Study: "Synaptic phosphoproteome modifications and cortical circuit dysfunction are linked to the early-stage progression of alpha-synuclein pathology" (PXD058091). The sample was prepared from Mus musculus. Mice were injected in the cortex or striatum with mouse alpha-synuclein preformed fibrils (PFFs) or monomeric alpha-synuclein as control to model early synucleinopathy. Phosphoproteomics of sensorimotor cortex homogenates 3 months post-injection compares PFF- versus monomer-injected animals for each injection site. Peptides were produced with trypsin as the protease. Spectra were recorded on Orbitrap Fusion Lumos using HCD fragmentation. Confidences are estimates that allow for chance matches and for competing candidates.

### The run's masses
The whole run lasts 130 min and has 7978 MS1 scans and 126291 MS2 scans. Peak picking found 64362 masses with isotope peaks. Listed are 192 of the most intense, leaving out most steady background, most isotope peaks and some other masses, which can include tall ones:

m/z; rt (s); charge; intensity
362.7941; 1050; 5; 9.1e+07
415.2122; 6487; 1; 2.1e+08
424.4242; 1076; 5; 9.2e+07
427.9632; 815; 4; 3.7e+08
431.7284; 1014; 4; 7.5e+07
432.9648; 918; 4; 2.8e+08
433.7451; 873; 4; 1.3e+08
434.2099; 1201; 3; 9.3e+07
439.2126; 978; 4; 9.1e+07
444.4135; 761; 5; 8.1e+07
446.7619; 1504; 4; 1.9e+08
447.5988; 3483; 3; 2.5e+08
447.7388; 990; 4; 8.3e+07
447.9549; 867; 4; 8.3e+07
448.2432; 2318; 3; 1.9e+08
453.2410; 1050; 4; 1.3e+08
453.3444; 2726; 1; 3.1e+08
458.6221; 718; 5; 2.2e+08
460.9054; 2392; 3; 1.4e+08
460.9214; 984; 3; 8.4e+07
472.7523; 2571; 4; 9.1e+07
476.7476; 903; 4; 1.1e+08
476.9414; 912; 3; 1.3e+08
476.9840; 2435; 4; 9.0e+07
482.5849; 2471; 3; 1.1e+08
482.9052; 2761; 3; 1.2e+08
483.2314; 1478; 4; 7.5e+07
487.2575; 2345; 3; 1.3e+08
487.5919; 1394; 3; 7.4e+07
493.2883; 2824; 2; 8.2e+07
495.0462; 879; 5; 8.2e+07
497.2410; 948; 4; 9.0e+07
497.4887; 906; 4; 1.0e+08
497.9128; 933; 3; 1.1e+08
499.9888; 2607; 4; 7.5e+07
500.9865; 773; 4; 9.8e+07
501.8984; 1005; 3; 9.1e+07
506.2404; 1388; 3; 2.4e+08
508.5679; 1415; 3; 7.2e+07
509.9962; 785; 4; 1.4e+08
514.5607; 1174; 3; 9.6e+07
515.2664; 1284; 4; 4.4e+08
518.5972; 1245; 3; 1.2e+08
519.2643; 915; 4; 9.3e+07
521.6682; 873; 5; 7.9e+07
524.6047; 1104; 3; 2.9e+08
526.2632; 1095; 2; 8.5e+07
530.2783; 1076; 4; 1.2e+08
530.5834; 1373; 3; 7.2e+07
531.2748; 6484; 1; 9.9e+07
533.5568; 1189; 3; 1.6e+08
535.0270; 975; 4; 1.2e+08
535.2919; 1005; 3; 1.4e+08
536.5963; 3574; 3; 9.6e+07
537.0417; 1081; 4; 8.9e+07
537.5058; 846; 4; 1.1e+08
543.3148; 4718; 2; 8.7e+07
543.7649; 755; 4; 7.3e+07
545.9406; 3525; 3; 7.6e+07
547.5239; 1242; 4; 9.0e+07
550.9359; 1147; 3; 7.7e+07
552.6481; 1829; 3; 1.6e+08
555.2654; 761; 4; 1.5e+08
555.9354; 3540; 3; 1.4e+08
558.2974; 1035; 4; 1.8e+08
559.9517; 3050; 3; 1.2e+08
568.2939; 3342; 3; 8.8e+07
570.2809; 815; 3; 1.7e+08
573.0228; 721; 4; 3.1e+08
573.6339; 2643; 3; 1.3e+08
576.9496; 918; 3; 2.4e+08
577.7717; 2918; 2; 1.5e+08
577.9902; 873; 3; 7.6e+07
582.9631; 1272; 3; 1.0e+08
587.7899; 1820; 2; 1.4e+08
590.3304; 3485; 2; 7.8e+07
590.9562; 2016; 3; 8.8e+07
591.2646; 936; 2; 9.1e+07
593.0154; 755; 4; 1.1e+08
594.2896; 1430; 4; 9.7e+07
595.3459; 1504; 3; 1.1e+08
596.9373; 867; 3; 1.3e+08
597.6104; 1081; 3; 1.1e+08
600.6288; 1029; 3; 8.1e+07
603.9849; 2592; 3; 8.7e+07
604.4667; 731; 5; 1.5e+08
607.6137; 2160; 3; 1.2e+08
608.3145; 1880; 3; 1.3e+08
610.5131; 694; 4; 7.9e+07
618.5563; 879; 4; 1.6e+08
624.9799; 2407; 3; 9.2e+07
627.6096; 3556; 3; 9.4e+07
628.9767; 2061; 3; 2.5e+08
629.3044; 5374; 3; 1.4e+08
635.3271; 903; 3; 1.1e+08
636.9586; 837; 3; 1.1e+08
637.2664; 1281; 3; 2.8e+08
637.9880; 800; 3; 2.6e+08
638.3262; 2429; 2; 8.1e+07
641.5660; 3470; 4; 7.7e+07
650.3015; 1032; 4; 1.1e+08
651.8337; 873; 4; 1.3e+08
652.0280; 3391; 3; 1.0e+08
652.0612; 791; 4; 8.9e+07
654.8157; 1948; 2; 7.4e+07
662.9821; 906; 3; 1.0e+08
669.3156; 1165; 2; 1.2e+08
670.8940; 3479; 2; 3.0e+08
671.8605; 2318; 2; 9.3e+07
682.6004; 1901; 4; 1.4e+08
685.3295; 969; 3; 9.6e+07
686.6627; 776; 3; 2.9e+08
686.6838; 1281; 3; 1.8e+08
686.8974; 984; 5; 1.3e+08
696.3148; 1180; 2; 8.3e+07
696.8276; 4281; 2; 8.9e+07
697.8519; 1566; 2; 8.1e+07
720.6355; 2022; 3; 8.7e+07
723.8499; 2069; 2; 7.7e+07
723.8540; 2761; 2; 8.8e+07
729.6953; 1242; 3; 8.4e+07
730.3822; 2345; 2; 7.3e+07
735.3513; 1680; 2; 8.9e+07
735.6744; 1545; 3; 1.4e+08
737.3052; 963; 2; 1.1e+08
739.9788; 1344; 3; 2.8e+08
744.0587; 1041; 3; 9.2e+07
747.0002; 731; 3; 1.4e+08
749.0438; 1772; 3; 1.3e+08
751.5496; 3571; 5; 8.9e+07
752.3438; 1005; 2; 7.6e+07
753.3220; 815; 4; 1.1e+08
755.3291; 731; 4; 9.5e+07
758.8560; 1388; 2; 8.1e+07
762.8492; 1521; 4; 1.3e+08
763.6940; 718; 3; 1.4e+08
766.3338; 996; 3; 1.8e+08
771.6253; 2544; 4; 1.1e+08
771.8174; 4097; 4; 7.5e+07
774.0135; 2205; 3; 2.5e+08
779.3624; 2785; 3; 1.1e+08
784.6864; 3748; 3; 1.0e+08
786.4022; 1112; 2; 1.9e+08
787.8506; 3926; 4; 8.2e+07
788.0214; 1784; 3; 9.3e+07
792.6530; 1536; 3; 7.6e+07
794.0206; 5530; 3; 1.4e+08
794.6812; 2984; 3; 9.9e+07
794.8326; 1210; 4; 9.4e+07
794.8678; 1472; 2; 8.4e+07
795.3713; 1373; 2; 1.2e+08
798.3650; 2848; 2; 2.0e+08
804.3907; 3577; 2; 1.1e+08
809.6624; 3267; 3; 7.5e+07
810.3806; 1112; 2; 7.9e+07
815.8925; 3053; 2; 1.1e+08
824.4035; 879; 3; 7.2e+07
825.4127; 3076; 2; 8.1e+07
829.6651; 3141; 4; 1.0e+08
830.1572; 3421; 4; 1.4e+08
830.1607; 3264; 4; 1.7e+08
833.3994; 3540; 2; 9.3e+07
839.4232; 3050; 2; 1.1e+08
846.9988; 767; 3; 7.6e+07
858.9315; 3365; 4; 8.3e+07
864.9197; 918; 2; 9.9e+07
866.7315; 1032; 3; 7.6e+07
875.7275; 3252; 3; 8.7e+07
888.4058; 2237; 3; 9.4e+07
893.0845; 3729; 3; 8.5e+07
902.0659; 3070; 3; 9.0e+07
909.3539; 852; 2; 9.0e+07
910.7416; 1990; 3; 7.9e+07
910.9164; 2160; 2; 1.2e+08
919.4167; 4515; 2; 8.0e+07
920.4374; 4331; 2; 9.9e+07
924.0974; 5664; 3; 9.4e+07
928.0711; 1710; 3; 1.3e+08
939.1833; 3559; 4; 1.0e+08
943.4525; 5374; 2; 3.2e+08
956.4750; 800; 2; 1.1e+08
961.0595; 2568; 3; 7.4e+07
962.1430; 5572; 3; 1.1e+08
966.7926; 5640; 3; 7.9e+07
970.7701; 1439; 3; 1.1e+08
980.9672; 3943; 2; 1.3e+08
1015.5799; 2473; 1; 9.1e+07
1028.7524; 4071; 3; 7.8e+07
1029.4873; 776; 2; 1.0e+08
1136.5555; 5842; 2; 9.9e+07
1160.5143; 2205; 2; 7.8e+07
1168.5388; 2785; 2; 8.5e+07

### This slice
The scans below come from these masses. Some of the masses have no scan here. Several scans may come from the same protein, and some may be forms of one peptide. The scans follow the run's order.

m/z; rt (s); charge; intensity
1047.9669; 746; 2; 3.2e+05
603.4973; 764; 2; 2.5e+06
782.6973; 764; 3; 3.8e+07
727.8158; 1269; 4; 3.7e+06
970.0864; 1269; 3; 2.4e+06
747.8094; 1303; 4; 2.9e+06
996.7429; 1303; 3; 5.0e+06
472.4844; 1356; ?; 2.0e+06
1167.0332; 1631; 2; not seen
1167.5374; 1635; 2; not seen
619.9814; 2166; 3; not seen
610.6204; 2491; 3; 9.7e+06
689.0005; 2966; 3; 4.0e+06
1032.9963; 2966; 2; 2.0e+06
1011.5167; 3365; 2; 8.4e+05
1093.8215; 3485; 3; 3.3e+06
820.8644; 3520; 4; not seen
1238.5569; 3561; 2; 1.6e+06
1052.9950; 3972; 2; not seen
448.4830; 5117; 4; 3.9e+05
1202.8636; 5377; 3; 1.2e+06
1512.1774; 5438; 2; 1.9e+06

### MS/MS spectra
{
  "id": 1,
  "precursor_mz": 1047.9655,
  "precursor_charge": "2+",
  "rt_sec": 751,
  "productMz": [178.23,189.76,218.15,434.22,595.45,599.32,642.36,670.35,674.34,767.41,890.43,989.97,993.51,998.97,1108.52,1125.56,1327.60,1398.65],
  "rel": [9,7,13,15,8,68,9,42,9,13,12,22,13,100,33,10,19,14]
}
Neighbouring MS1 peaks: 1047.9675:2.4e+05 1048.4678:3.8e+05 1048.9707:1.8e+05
Putative IDs: {"VVREDAPPEDKES[+79.9663]ESEAK": 0.80, "VVREDAPPEDKESES[+79.9663]EAK": 0.05}
Protein: Phosphatidate cytidylyltransferase 2 (Cds2, Q99L43)
Fragment matches (best match):
m/z 218.15: y2
m/z 434.22: y4
m/z 599.32: b5
m/z 642.36: a6
m/z 670.35: b6
m/z 674.34: b12-H2O++
m/z 767.41: b7
m/z 993.51: b9
m/z 998.97: parent-H3PO4++
m/z 1108.52: b10
m/z 1327.60: y12-H3PO4
m/z 1398.65: y13-H3PO4

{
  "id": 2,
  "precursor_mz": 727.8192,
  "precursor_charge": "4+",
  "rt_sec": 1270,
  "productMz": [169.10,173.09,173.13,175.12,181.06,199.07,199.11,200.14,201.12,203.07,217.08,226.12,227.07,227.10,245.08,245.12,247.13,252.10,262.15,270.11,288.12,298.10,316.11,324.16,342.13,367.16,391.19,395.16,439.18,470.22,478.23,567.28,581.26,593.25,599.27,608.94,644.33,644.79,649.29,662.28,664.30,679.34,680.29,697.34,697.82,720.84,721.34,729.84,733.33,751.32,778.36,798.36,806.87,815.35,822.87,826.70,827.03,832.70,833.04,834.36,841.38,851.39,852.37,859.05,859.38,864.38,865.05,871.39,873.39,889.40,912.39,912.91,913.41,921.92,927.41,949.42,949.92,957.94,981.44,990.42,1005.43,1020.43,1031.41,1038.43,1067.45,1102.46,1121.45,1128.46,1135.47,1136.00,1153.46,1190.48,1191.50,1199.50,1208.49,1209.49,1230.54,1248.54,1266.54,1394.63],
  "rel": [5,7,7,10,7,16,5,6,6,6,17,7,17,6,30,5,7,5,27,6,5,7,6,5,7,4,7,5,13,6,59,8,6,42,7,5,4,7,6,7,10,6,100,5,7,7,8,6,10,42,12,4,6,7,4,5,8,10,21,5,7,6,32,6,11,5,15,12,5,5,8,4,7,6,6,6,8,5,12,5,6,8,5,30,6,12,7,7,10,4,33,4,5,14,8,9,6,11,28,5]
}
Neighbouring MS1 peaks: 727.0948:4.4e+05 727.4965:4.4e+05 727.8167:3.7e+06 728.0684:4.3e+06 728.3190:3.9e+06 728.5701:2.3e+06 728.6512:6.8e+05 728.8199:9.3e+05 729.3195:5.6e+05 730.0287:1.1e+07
Putative IDs: {"EDAPPEDKESESEAKLDGETASDSESR": 0.99}
Protein: Phosphatidate cytidylyltransferase 2 (Cds2, Q99L43)
Fragment matches:
m/z 169.10: int AP
m/z 173.09: int TA
m/z 175.12: y1
m/z 199.11: int PE-CO
m/z 200.14: int AK
m/z 203.07: int SD
m/z 217.08: a2
m/z 227.07: b2-H2O
m/z 227.10: int PE
m/z 245.08: b2
m/z 245.12: y2-NH3
m/z 262.15: y2
m/z 288.12: a3
m/z 298.10: b3-H2O
m/z 316.11: b3
m/z 324.16: int PPE
m/z 342.13: int PED
m/z 367.16: y7-H2O++
m/z 391.19: y3
m/z 395.16: b4-H2O
m/z 439.18: int PPED
m/z 470.22: int PEDK
m/z 478.23: y4
m/z 567.28: int PPEDK
m/z 593.25: y5
m/z 599.27: int PEDKE
m/z 680.29: y6
m/z 697.82: y13++
m/z 751.32: y7
m/z 832.70: y23+++
m/z 833.04: y23+++ isotope
m/z 834.36: y8-H2O
m/z 841.38: y16++
m/z 852.37: y8
m/z 865.05: y24+++
m/z 949.42: y18++
m/z 949.92: y18++ isotope
m/z 1005.43: y19-NH3++
m/z 1020.43: y10-H2O
m/z 1038.43: y10
m/z 1153.46: y11
m/z 1191.50: y22-NH3++
m/z 1209.49: b11-H2O
m/z 1248.54: y23++
m/z 1266.54: y12
m/z 1394.63: y13

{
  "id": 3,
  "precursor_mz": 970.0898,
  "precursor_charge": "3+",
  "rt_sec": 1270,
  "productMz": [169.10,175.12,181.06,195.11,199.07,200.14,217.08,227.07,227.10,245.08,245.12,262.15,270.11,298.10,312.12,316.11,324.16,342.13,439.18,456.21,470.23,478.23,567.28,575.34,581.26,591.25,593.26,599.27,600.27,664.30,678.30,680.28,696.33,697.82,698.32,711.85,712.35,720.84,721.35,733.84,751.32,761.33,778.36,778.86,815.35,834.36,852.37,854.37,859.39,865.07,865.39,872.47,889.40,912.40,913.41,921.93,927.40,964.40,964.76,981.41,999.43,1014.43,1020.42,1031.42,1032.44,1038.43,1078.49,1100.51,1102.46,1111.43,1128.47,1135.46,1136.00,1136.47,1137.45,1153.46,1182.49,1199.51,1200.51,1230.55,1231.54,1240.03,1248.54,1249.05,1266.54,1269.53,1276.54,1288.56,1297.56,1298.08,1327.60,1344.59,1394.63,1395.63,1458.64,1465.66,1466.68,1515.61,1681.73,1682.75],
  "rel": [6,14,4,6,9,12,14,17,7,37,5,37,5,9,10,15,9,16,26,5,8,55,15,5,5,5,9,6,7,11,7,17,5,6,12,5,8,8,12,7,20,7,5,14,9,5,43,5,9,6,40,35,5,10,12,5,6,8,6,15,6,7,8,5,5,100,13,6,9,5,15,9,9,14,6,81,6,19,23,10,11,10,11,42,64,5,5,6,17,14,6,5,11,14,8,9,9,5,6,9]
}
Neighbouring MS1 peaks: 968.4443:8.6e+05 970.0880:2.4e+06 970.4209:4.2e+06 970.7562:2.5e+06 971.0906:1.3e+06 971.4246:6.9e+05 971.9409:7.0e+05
The same neutral mass as scan 2, in a different charge state and at about the same time. The peaks in common include that scan's y7, y8, y10, y11, y12, y13, y13++ and y23++.
Putative IDs: {"EDAPPEDKESESEAKLDGETASDSESR": 0.99}
Protein: Phosphatidate cytidylyltransferase 2 (Cds2, Q99L43)
Fragment matches:
m/z 169.10: int AP
m/z 175.12: y1
m/z 195.11: int PP
m/z 200.14: int AK
m/z 217.08: a2
m/z 227.07: b2-H2O
m/z 227.10: int PE
m/z 245.08: b2
m/z 245.12: y2-NH3
m/z 262.15: y2
m/z 298.10: b3-H2O
m/z 316.11: b3
m/z 324.16: int PPE
m/z 342.13: int PED
m/z 439.18: int PPED
m/z 470.23: int PEDK
m/z 478.23: y4
m/z 567.28: int PPEDK
m/z 593.26: y5
m/z 599.27: int PEDKE
m/z 680.28: y6
m/z 697.82: y13++
m/z 751.32: y7
m/z 834.36: y8-H2O
m/z 852.37: y8
m/z 927.40: b17-NH3++
m/z 964.40: parent-NH3+++
m/z 981.41: y9
m/z 1020.42: y10-H2O
m/z 1038.43: y10
m/z 1135.46: y11-H2O
m/z 1153.46: y11
m/z 1240.03: y23-NH3++
m/z 1248.54: y23++
m/z 1266.54: y12
m/z 1288.56: y24-NH3++
m/z 1394.63: y13
m/z 1395.63: y13 isotope
m/z 1465.66: y14
m/z 1466.68: y14 isotope

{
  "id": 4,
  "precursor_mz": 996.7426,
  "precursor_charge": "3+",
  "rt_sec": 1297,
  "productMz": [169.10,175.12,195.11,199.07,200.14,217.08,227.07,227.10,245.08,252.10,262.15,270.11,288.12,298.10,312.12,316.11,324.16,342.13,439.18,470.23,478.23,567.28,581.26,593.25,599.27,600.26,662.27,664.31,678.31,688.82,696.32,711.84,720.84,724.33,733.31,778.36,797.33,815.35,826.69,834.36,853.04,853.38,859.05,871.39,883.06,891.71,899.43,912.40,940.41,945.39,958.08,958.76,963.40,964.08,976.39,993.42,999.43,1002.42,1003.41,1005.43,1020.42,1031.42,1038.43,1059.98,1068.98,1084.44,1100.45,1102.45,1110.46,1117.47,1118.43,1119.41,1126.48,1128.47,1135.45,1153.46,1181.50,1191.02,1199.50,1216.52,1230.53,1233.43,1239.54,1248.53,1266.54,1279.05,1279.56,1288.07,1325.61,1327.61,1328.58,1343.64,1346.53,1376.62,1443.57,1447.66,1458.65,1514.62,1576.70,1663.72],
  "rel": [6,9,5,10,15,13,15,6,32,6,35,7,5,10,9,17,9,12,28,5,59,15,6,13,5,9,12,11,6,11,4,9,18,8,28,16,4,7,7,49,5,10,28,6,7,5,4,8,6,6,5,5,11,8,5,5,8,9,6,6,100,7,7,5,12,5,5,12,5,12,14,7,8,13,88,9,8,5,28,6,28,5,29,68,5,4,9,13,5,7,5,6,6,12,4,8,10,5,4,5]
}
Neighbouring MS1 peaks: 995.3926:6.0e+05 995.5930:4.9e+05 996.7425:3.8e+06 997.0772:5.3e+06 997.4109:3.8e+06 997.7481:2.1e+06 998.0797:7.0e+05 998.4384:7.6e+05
Against scan 2, this peptide measures about 79.96 Da heavier. Shared peaks include that scan's b2, b3, y1, y2, y4 and y5. Shifted by that mass, divided by the ion's charge: scan 2's y11 to 1233.43, y24+++ to 891.71.
Putative IDs: {"EDAPPEDKESESEAKLDGETAS[+79.9663]DSESR": 0.98}
Protein: Phosphatidate cytidylyltransferase 2 (Cds2, Q99L43)
Fragment matches:
m/z 169.10: int AP
m/z 175.12: y1
m/z 195.11: int PP
m/z 200.14: int AK
m/z 217.08: a2
m/z 227.07: b2-H2O
m/z 227.10: int PE
m/z 245.08: b2
m/z 262.15: y2
m/z 288.12: a3
m/z 298.10: b3-H2O
m/z 316.11: b3
m/z 324.16: int PPE
m/z 342.13: int PED
m/z 439.18: int PPED
m/z 470.23: int PEDK
m/z 478.23: y4
m/z 567.28: int PPEDK
m/z 593.25: y5
m/z 599.27: int PEDKE
m/z 662.27: y6-H3PO4
m/z 688.82: y13-H3PO4++
m/z 696.32: int PPEDKE
m/z 724.33: y14-H3PO4++
m/z 733.31: y7-H3PO4
m/z 834.36: y8-H3PO4
m/z 891.71: y24+++
m/z 940.41: y18-H3PO4++
m/z 963.40: y9-H3PO4
m/z 964.08: parent-H3PO4+++
m/z 993.42: b9-H2O
m/z 1020.42: y10-H3PO4
m/z 1068.98: y20-H3PO4++
m/z 1126.48: y21-H3PO4++
m/z 1135.45: y11-H3PO4
m/z 1191.02: y22-H3PO4++
m/z 1233.43: y11
m/z 1239.54: y23-H3PO4++
m/z 1248.53: y12-H3PO4
m/z 1288.07: y24-H3PO4++
m/z 1376.62: y13-H3PO4
m/z 1443.57: b13
m/z 1447.66: y14-H3PO4
m/z 1514.62: b14
m/z 1576.70: y15-H3PO4

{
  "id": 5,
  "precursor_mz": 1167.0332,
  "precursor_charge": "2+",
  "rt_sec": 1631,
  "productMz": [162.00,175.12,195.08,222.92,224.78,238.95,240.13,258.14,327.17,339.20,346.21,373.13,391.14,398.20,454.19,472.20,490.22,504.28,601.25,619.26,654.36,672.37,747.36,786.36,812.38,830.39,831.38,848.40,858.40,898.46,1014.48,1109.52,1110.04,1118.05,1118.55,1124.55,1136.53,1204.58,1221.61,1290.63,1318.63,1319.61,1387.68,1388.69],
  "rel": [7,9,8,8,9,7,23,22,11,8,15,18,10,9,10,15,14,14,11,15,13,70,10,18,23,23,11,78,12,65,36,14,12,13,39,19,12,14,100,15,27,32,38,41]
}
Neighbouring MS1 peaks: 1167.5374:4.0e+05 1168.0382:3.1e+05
Putative IDs: {"T[+79.9663]SN[+0.9840]SVEKTPSPPEPEPAGTAQK": 0.90}
Protein: Breast carcinoma-amplified sequence 1 homolog (Bcas1, Q80YN3)
Fragment matches:
m/z 258.14: y2-NH3
m/z 327.17: int PAGT
m/z 346.21: y3
m/z 373.13: b4-H3PO4
m/z 398.20: int PAGTA
m/z 472.20: b5-H3PO4
m/z 504.28: y5
m/z 601.25: b6-H3PO4
m/z 654.36: y7-H2O
m/z 672.37: y7
m/z 830.39: b8-H3PO4
m/z 898.46: y9
m/z 1014.48: b10-H3PO4
m/z 1118.05: parent-H3PO4++
m/z 1124.55: y11
m/z 1204.58: y12-NH3
m/z 1221.61: y12
m/z 1290.63: y13-H2O
m/z 1387.68: y14-H2O
m/z 1388.69: y14-NH3

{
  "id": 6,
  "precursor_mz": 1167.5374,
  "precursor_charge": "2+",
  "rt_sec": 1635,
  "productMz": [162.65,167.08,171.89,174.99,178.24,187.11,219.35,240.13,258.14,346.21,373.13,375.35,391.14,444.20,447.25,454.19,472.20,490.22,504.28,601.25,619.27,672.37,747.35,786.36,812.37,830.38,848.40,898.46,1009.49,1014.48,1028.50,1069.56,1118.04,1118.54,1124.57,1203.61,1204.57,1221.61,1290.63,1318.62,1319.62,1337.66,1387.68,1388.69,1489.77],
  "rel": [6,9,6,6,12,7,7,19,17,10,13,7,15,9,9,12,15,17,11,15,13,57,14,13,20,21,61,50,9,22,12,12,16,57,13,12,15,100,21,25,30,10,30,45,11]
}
Putative IDs: {"T[+79.9663]SN[+0.9840]SVEKTPSPPEPEPAGTAQK at M+1": 0.90}
Protein: Breast carcinoma-amplified sequence 1 homolog (Bcas1, Q80YN3)
Fragment matches:
m/z 187.11: int SV
m/z 258.14: y2-NH3
m/z 346.21: y3
m/z 373.13: b4-H3PO4
m/z 447.25: y4
m/z 472.20: b5-H3PO4
m/z 504.28: y5
m/z 601.25: b6-H3PO4
m/z 672.37: y7
m/z 830.38: b8-H3PO4
m/z 898.46: y9
m/z 1009.49: y10-H2O
m/z 1014.48: b10-H3PO4
m/z 1118.04: parent-H3PO4++
m/z 1118.54: parent-H3PO4++ isotope
m/z 1124.57: y11
m/z 1203.61: y12-H2O
m/z 1204.57: y12-NH3
m/z 1221.61: y12
m/z 1290.63: y13-H2O
m/z 1387.68: y14-H2O
m/z 1388.69: y14-NH3

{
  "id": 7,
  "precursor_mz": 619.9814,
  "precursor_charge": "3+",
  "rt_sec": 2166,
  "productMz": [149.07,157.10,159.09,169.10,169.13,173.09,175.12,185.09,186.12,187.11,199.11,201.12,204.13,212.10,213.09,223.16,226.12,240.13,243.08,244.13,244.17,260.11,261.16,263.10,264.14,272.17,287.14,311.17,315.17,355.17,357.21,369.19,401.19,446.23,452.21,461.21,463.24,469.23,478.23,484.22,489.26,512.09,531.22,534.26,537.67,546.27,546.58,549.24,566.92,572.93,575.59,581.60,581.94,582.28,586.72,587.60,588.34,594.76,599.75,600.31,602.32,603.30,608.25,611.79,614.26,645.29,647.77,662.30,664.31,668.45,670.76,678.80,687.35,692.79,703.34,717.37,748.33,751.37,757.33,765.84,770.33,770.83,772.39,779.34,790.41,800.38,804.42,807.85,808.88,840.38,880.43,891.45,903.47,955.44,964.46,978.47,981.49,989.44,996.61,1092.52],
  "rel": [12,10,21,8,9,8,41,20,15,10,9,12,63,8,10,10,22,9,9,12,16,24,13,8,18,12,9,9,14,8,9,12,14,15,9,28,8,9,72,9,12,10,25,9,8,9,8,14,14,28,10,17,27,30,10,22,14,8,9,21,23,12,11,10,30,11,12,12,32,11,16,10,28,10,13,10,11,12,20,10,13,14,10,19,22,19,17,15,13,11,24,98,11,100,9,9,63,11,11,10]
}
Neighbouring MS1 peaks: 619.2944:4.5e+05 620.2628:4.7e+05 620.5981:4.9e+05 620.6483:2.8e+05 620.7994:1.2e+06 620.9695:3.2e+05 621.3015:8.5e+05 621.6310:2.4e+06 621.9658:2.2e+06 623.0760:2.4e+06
Putative IDs: {"IKDFANTIPGHGGIM[+15.9949]DR": 0.90}
Protein: Phosphatidate cytidylyltransferase 2 (Cds2, Q99L43) (or a close relative)
Fragment matches:
m/z 175.12: y1
m/z 244.13: b4-NH3++
m/z 287.14: int ANT
m/z 357.21: b3
m/z 369.19: y7-CH4SO++
m/z 401.19: y7++
m/z 446.23: y9-CH4SO++
m/z 469.23: y9-H2O++
m/z 478.23: y9++
m/z 600.31: y6-CH4SO
m/z 664.31: y6
m/z 751.37: y14++
m/z 772.39: b7-H2O
m/z 790.41: b7
m/z 808.88: y15++
m/z 840.38: y8-H2O
m/z 891.45: y9-CH4SO
m/z 955.44: y9

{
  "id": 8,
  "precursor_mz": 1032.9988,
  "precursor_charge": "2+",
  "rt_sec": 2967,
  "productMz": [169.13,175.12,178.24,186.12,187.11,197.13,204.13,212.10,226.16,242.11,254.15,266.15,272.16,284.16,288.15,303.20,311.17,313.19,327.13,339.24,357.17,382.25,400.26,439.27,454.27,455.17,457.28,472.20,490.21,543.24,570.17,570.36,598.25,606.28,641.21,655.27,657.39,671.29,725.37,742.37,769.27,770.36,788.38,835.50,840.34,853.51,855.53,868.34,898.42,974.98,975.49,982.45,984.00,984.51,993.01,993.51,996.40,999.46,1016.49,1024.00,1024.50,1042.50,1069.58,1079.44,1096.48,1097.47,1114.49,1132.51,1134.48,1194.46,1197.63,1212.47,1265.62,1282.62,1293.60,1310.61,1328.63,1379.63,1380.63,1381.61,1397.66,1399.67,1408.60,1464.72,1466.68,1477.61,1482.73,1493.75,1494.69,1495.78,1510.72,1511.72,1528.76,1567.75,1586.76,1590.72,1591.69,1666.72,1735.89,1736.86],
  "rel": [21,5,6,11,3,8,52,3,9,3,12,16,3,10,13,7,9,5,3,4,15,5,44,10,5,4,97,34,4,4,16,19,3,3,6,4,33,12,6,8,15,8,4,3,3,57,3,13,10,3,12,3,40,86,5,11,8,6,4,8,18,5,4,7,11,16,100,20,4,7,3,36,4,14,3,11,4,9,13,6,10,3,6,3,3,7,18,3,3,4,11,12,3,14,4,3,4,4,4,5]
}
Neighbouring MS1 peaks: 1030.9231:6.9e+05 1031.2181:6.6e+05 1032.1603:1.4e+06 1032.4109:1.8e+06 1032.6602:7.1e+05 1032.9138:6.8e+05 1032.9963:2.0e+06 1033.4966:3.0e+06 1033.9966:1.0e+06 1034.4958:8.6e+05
Putative IDs: {"RMS[+79.9663]DAQVQTDPVSIGPVGK": 0.99}
Protein: Breast carcinoma-amplified sequence 1 homolog (Bcas1, Q80YN3)
Fragment matches:
m/z 169.13: int PV-CO
m/z 186.12: y2-H2O
m/z 187.11: y2-NH3
m/z 197.13: int PV
m/z 204.13: y2
m/z 254.15: int GPV
m/z 266.15: int PVS-H2O
m/z 284.16: int PVS
m/z 288.15: b2
m/z 303.20: y3
m/z 311.17: int GPVG
m/z 357.17: b3-H3PO4
m/z 382.25: y4-H2O
m/z 400.26: y4
m/z 454.27: int PVSIG
m/z 457.28: y5
m/z 472.20: b4-H3PO4
m/z 543.24: b5-H3PO4
m/z 570.17: b4
m/z 570.36: y6
m/z 606.28: b11-H3PO4++
m/z 641.21: b5
m/z 655.27: b11++
m/z 657.39: y7
m/z 671.29: b6-H3PO4
m/z 769.27: b6
m/z 770.36: b7-H3PO4
m/z 835.50: y9-H2O
m/z 853.51: y9
m/z 868.34: b7
m/z 898.42: b8-H3PO4
m/z 984.00: parent-H3PO4++
m/z 984.51: parent-H3PO4++ isotope
m/z 996.40: b8
m/z 999.46: b9-H3PO4
m/z 1024.00: parent-H2O++
m/z 1069.58: y11
m/z 1079.44: b9-H2O
m/z 1114.49: b10-H3PO4
m/z 1194.46: b10-H2O
m/z 1197.63: y12
m/z 1212.47: b10
m/z 1310.61: b12-H3PO4
m/z 1397.66: b13-H3PO4
m/z 1408.60: b12
m/z 1477.61: b13-H2O
m/z 1510.72: b14-H3PO4
m/z 1511.72: b14-H3PO4 isotope
m/z 1567.75: b15-H3PO4
m/z 1591.69: b14-NH3

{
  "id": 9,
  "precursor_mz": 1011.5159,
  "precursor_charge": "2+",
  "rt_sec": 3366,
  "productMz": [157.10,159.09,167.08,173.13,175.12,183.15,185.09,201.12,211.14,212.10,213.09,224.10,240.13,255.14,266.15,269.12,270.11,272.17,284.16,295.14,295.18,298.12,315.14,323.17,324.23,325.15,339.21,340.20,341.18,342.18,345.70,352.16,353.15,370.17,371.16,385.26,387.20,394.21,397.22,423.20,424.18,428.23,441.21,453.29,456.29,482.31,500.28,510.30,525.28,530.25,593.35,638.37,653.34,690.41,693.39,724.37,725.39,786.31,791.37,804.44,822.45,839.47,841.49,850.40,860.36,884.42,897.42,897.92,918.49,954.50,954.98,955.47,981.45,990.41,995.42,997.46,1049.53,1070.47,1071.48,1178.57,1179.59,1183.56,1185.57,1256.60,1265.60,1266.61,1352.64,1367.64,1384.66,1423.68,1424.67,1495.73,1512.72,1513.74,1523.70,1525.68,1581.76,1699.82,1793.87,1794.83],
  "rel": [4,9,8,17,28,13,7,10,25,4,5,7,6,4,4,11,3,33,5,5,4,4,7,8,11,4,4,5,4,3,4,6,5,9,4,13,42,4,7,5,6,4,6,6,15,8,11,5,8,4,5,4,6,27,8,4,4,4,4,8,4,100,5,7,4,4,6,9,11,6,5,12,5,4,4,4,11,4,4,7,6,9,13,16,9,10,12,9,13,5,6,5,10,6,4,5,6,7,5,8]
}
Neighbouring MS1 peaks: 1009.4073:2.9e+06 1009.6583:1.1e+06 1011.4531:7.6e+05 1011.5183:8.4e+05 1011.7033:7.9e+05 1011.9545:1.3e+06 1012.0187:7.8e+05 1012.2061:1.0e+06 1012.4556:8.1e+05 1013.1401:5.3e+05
Putative IDs: {"LPLWQQAC[+57.0215]ADPNKIPDR": 0.99}
Protein: BAR/IMD domain-containing adapter protein 2 (Baiap2, Q8BKX1)
Fragment matches:
m/z 159.09: W immonium
m/z 175.12: y1
m/z 183.15: a2
m/z 185.09: int DP-CO
m/z 211.14: b2
m/z 212.10: int PN
m/z 213.09: int DP
m/z 315.14: int WQ
m/z 324.23: b3
m/z 340.20: int PNK
m/z 370.17: y3-NH3
m/z 387.20: y3
m/z 397.22: int PLW
m/z 428.23: int LWQ
m/z 453.29: int PNKI
m/z 482.31: a4
m/z 500.28: y4
m/z 510.30: b4
m/z 525.28: int PLWQ
m/z 638.37: b5
m/z 653.34: int PLWQQ
m/z 725.39: y6-NH3
m/z 822.45: y7-NH3
m/z 839.47: y7
m/z 954.50: y8
m/z 954.98: y16++
m/z 1183.56: b10
m/z 1185.57: y10
m/z 1256.60: y11
m/z 1367.64: y12-NH3
m/z 1384.66: y12
m/z 1512.72: y13
m/z 1793.87: y15-H2O

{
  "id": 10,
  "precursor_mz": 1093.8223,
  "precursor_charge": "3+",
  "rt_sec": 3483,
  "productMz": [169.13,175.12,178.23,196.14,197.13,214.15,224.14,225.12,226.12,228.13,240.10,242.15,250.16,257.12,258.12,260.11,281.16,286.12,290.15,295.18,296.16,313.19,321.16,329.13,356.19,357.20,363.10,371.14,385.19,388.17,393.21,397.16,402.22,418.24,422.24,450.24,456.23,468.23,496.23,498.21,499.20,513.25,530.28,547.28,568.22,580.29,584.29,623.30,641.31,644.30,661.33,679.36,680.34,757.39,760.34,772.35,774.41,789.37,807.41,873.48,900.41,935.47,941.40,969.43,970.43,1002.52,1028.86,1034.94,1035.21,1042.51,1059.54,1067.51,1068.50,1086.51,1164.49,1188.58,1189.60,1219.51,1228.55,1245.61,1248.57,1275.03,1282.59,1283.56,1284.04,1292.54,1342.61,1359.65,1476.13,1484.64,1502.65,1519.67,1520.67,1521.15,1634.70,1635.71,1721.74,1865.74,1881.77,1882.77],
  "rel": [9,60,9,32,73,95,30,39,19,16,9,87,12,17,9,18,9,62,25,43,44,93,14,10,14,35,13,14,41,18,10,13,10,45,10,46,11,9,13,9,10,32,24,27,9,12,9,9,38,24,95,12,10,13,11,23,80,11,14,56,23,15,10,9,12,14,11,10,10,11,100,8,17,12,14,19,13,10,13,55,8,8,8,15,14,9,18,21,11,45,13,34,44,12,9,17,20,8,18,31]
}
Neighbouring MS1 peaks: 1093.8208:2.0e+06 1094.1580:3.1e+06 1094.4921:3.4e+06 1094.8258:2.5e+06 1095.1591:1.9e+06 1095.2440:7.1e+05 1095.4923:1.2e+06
Putative IDs: {"QLAPGMVQQMQSVC[+57.0215]SDC[+57.0215]NGEGEVINEKDR": 0.99}
Protein: DnaJ homolog subfamily A member 2 (Dnaja2, Q9QYJ0)
Fragment matches:
m/z 175.12: y1
m/z 214.15: a2
m/z 224.14: b2-H2O
m/z 225.12: b2-NH3
m/z 226.12: int APG
m/z 228.13: int VQ
m/z 242.15: b2
m/z 257.12: int QQ
m/z 260.11: int QM
m/z 286.12: int PGM
m/z 290.15: y2
m/z 295.18: b3-H2O
m/z 296.16: b3-NH3
m/z 313.19: b3
m/z 356.19: int VQQ
m/z 363.10: int C[+57.0215]SD
m/z 385.19: int PGMV
m/z 388.17: int QQM
m/z 393.21: b4-NH3
m/z 418.24: y3
m/z 450.24: b5-NH3
m/z 513.25: int PGMVQ
m/z 530.28: y9++
m/z 547.28: y4
m/z 580.29: b6-H2O
m/z 641.31: int PGMVQQ
m/z 644.30: y5-NH3
m/z 661.33: y5
m/z 679.36: b7-H2O
m/z 680.34: b7-NH3
m/z 757.39: y6-NH3
m/z 760.34: y13++
m/z 774.41: y6
m/z 873.48: y7
m/z 935.47: b9-H2O
m/z 941.40: y16++
m/z 1002.52: y8
m/z 1042.51: y9-NH3
m/z 1059.54: y9
m/z 1188.58: y10
m/z 1219.51: y21-NH3++
m/z 1245.61: y11
m/z 1282.59: b12-NH3
m/z 1359.65: y12
m/z 1502.65: y13-NH3
m/z 1519.67: y13
m/z 1520.67: y13 isotope
m/z 1634.70: y14
m/z 1721.74: y15
m/z 1881.77: y16
m/z 1882.77: y16 isotope

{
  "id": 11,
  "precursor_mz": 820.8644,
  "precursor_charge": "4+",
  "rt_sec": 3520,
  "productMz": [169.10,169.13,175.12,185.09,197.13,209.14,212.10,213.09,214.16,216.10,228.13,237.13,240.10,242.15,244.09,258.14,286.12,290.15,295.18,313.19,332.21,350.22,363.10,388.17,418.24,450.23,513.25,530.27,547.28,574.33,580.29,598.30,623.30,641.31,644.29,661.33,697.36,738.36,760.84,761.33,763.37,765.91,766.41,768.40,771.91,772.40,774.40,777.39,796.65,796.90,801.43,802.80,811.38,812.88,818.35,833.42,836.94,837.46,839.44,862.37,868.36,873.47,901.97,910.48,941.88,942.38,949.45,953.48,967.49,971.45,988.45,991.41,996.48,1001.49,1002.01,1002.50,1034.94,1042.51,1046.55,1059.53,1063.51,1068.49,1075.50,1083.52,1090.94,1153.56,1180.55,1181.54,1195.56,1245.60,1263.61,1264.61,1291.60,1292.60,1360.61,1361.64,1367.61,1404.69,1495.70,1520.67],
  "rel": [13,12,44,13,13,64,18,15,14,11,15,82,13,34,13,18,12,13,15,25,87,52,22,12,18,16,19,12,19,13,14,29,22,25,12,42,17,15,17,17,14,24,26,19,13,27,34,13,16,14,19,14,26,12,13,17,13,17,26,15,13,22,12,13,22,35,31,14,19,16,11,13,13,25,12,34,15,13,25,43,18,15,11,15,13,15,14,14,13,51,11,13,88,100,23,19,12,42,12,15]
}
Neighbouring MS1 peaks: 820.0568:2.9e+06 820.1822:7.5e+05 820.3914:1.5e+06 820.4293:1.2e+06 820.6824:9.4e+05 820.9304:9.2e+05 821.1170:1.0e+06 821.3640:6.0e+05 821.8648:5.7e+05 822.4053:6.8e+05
Relative to scan 10, this peptide measures about 0.98 Da heavier. Recurring here: that scan's y3, y4, y5, y6, y7, y9, y9++ and y11. Moved by the same mass, divided by the ion's charge: that scan's y12 to 1360.61, y13 to 1520.67, y13++ to 760.84, y16++ to 941.88.
Putative IDs: {"QLAPGMVQQMQSVC[+57.0215]SDC[+57.0215]N[+0.9840]GEGEVINEKDR": 0.99}
Protein: DnaJ homolog subfamily A member 2 (Dnaja2, Q9QYJ0)
Fragment matches:
m/z 175.12: y1
m/z 214.16: a2
m/z 242.15: b2
m/z 244.09: int GEG
m/z 286.12: int PGM
m/z 290.15: y2
m/z 295.18: b3-H2O
m/z 313.19: b3
m/z 363.10: int C[+57.0215]SD
m/z 388.17: int QQM
m/z 418.24: y3
m/z 450.23: b5-NH3
m/z 513.25: int PGMVQ
m/z 530.27: y9++
m/z 547.28: y4
m/z 580.29: b6-H2O
m/z 598.30: b6
m/z 623.30: y11++
m/z 641.31: int PGMVQQ
m/z 644.29: y5-NH3
m/z 661.33: y5
m/z 697.36: b7
m/z 760.84: y13++
m/z 774.40: y6
m/z 818.35: y14++
m/z 873.47: y7
m/z 941.88: y16++
m/z 942.38: y16++ isotope
m/z 953.48: b9
m/z 991.41: y17++
m/z 1034.94: y18++
m/z 1042.51: y9-NH3
m/z 1059.53: y9
m/z 1195.56: b11-NH3
m/z 1245.60: y11
m/z 1360.61: y12
m/z 1520.67: y13

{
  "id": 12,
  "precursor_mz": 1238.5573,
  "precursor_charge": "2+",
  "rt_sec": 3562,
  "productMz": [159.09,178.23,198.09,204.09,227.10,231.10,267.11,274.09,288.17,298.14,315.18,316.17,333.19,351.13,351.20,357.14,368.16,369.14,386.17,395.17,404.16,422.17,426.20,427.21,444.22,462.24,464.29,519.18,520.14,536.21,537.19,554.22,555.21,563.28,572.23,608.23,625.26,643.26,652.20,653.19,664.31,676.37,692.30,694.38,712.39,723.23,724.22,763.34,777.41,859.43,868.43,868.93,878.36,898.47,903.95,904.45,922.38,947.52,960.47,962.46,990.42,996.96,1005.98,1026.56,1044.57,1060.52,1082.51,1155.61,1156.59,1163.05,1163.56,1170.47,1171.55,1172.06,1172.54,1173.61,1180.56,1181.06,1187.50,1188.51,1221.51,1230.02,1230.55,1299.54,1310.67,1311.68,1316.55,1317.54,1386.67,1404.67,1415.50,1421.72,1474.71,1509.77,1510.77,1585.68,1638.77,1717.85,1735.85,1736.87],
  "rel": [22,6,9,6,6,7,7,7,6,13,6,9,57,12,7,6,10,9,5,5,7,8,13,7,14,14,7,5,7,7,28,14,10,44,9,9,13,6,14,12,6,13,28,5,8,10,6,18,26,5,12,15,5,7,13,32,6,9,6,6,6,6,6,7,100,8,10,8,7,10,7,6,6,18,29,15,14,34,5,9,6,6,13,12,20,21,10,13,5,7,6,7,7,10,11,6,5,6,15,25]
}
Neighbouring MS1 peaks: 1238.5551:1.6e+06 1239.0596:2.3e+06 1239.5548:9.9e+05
Putative IDs: {"QS[+79.9663]STADAPEAQHEPGITITEWK": 0.40, "QSST[+79.9663]ADAPEAQHEPGITITEWK": 0.30, "QSS[+79.9663]TADAPEAQHEPGITITEWK": 0.25}
Protein: Phosphorylase b kinase regulatory subunit beta (Phkb, Q7TSH2)
Fragment matches (best match):
m/z 159.09: W immonium
m/z 198.09: b2-H3PO4
m/z 227.10: int PE
m/z 231.10: int TE
m/z 267.11: int HE
m/z 298.14: int APE
m/z 316.17: y2-NH3
m/z 333.19: y2
m/z 386.17: b4-H3PO4
m/z 395.17: int QHE
m/z 426.20: int PEAQ
m/z 444.22: y3-H2O
m/z 462.24: y3
m/z 563.28: y4
m/z 572.23: b6-H3PO4
m/z 643.26: b7-H3PO4
m/z 652.20: b6-H2O
m/z 653.19: b6-NH3
m/z 676.37: y5
m/z 692.30: int PEAQHE
m/z 723.23: b7-H2O
m/z 724.22: b7-NH3
m/z 777.41: y6
m/z 859.43: y15-H2O++
m/z 868.43: y15++
m/z 868.93: y15++ isotope
m/z 903.95: y16++
m/z 947.52: y8
m/z 1026.56: y9-H2O
m/z 1044.57: y9
m/z 1082.51: y20-NH3++
m/z 1155.61: y10-H2O
m/z 1156.59: y10-NH3
m/z 1173.61: y10
m/z 1310.67: y11
m/z 1311.68: y11 isotope
m/z 1415.50: b13-NH3
m/z 1509.77: y13
m/z 1510.77: y13 isotope
m/z 1717.85: y15-H2O
m/z 1735.85: y15
m/z 1736.87: y15 isotope

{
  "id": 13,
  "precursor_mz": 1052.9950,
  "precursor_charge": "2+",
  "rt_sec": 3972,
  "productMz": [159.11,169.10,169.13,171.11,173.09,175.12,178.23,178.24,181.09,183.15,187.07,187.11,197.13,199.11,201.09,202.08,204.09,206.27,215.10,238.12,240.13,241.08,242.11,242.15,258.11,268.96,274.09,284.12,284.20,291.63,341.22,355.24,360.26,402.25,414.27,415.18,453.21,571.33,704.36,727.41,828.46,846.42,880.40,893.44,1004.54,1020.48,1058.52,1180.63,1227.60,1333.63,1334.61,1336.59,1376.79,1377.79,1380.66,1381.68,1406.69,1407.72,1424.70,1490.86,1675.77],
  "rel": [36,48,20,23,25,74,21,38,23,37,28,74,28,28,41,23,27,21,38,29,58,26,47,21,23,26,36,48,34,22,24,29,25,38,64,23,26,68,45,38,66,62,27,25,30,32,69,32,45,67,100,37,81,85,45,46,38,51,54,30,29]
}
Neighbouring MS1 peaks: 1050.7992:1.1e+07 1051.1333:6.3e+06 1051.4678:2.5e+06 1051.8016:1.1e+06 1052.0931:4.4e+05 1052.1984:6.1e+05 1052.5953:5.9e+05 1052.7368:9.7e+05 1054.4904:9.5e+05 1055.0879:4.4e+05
Putative IDs: {"AETAPLPTS[+79.9663]VDDTPEVLNR": 0.45, "AETAPLPT[+79.9663]SVDDTPEVLNR": 0.35, "AET[+79.9663]APLPTSVDDTPEVLNR": 0.10}
Protein: Phosphatidate cytidylyltransferase 2 (Cds2, Q99L43)
Fragment matches (best match):
m/z 173.09: a2
m/z 175.12: y1
m/z 201.09: b2
m/z 284.12: b3-H2O
m/z 402.25: y3
m/z 727.41: y6
m/z 828.46: y7
m/z 1058.52: y9
m/z 1424.70: y13-H3PO4

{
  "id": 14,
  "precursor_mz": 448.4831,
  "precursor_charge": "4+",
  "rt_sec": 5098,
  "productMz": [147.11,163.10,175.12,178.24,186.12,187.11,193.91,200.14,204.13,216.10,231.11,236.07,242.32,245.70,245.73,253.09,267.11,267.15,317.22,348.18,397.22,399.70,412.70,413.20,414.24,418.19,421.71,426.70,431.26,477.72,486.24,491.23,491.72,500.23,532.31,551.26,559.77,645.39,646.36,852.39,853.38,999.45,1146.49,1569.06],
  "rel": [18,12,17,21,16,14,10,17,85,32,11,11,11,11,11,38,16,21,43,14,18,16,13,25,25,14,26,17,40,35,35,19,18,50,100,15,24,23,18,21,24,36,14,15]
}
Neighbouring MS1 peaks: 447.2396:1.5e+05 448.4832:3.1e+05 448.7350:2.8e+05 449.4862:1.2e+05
Putative IDs: {"DHKDNLEFFLTNLGK": 0.99}
Protein: Fatty acid synthase (Fasn, P19096)
Fragment matches:
m/z 147.11: y1
m/z 186.12: y2-H2O
m/z 187.11: y2-NH3
m/z 204.13: y2
m/z 216.10: int TN
m/z 253.09: b2
m/z 317.22: y3
m/z 414.24: y4-NH3
m/z 418.19: b7-NH3++
m/z 426.70: b7++
m/z 431.26: y4
m/z 491.23: b8-H2O++
m/z 491.72: b8-NH3++
m/z 500.23: b8++
m/z 532.31: y5
m/z 645.39: y6
m/z 852.39: b7
m/z 999.45: b8

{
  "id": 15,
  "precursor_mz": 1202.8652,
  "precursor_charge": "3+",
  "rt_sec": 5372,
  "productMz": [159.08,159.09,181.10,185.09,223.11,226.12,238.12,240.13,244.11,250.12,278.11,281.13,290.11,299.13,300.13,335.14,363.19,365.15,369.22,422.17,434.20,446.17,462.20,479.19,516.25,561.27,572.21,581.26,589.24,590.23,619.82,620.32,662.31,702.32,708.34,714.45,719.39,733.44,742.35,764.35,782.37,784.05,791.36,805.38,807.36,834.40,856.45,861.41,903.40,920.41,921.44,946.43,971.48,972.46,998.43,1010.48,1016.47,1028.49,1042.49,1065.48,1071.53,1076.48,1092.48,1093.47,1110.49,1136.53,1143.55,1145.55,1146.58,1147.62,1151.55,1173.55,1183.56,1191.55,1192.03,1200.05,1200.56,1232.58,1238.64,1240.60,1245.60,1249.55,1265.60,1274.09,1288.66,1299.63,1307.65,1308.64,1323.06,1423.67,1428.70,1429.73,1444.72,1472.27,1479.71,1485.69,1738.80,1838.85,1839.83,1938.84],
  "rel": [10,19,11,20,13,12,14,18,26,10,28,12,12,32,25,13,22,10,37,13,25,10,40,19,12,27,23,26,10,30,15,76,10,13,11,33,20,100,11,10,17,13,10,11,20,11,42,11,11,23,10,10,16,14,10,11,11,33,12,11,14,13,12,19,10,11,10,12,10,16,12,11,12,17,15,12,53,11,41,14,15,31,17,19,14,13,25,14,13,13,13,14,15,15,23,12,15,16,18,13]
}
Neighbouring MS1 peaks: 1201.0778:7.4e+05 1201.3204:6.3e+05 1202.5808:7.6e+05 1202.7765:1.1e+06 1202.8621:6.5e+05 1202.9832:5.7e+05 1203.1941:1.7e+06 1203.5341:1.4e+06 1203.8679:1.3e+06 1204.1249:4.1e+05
Putative IDs: {"GSYNGQIGWFPSNYVTEEGDS[+79.9663]PLGDHVGSLSEK": 0.90}
Protein: SH2/SH3 adapter protein Nck1 (Nck1, Q99M51)
Fragment matches:
m/z 159.09: W immonium
m/z 281.13: int PSN-H2O
m/z 290.11: b3-H2O
m/z 299.13: int PSN
m/z 300.13: int NGQ
m/z 335.14: int YNG
m/z 363.19: y3
m/z 365.15: int SYN
m/z 422.17: b4
m/z 462.20: int PSNY
m/z 479.19: b5
m/z 561.27: int PSNYV
m/z 589.24: b6-H2O
m/z 590.23: b6-NH3
m/z 619.82: y12++
m/z 620.32: y6
m/z 662.31: int PSNYVT
m/z 702.32: b7-H2O
m/z 719.39: y7
m/z 856.45: y8
m/z 971.48: y9
m/z 1010.48: y10-H2O
m/z 1028.49: y10
m/z 1092.48: b10-H2O
m/z 1093.47: b10-NH3
m/z 1110.49: b10
m/z 1200.05: y23-H3PO4++
m/z 1238.64: y12
m/z 1307.65: y13-H3PO4
m/z 1479.71: y15-H3PO4
m/z 1838.85: y18-H3PO4

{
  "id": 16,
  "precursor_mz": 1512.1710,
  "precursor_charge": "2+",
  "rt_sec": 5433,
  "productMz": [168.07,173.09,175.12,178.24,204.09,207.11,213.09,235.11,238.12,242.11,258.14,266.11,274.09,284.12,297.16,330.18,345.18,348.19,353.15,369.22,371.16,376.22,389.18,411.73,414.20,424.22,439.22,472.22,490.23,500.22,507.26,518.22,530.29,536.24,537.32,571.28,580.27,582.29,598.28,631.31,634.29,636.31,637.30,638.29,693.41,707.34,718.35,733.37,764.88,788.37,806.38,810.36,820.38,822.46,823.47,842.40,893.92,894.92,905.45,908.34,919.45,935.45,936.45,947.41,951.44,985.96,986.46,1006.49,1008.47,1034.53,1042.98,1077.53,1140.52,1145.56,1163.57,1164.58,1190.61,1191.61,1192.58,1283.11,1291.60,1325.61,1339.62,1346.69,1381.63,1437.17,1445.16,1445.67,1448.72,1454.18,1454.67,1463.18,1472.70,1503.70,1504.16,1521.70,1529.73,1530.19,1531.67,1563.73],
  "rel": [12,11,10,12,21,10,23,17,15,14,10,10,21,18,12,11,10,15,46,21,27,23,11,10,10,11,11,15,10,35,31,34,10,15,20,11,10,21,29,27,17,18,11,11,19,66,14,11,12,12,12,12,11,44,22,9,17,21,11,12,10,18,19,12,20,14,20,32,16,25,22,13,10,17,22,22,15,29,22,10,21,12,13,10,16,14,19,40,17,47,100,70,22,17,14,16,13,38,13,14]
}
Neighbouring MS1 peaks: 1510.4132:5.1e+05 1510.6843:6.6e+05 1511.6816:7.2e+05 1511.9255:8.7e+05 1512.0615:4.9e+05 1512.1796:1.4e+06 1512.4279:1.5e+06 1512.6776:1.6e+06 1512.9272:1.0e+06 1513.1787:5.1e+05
Putative IDs: no reliable match

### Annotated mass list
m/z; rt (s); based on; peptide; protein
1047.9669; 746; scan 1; VVREDAPPEDKES[+79.9663]ESEAK (site uncertain); Cds2
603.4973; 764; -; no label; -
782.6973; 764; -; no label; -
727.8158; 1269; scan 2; EDAPPEDKESESEAKLDGETASDSESR; Cds2
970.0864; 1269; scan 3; EDAPPEDKESESEAKLDGETASDSESR; Cds2
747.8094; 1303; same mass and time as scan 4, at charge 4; EDAPPEDKESESEAKLDGETAS[+79.9663]DSESR; Cds2
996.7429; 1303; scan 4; EDAPPEDKESESEAKLDGETAS[+79.9663]DSESR; Cds2
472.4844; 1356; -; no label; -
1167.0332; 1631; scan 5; T[+79.9663]SN[+0.9840]SVEKTPSPPEPEPAGTAQK; Bcas1
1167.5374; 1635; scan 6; T[+79.9663]SN[+0.9840]SVEKTPSPPEPEPAGTAQK at M+1; Bcas1
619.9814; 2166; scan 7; IKDFANTIPGHGGIM[+15.9949]DR; Cds2 (or a close relative)
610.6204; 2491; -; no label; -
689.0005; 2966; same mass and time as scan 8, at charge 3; RMS[+79.9663]DAQVQTDPVSIGPVGK; Bcas1
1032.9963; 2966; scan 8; RMS[+79.9663]DAQVQTDPVSIGPVGK; Bcas1
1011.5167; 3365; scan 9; LPLWQQAC[+57.0215]ADPNKIPDR; Baiap2
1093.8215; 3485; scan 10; QLAPGMVQQMQSVC[+57.0215]SDC[+57.0215]NGEGEVINEKDR; Dnaja2
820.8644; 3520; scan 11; QLAPGMVQQMQSVC[+57.0215]SDC[+57.0215]N[+0.9840]GEGEVINEKDR; Dnaja2
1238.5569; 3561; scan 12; QS[+79.9663]STADAPEAQHEPGITITEWK (site uncertain); Phkb
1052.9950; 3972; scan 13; AETAPLPTS[+79.9663]VDDTPEVLNR (site uncertain); Cds2
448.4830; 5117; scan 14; DHKDNLEFFLTNLGK; Fasn
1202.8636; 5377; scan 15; GSYNGQIGWFPSNYVTEEGDS[+79.9663]PLGDHVGSLSEK; Nck1
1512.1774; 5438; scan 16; no label; -

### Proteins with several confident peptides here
- Scans 1, 2, 3, 4, 7 and 13: 4 peptides of Phosphatidate cytidylyltransferase 2 (Cds2, Q99L43). These scans cover residues 8-56 and 365-381 of its 444 residues. 1 of the peptides could also come from a close relative.
- Scans 5, 6 and 8: 2 peptides of Breast carcinoma-amplified sequence 1 homolog (Bcas1, Q80YN3). These scans cover residues 516-537 and 613-631 of its 633 residues.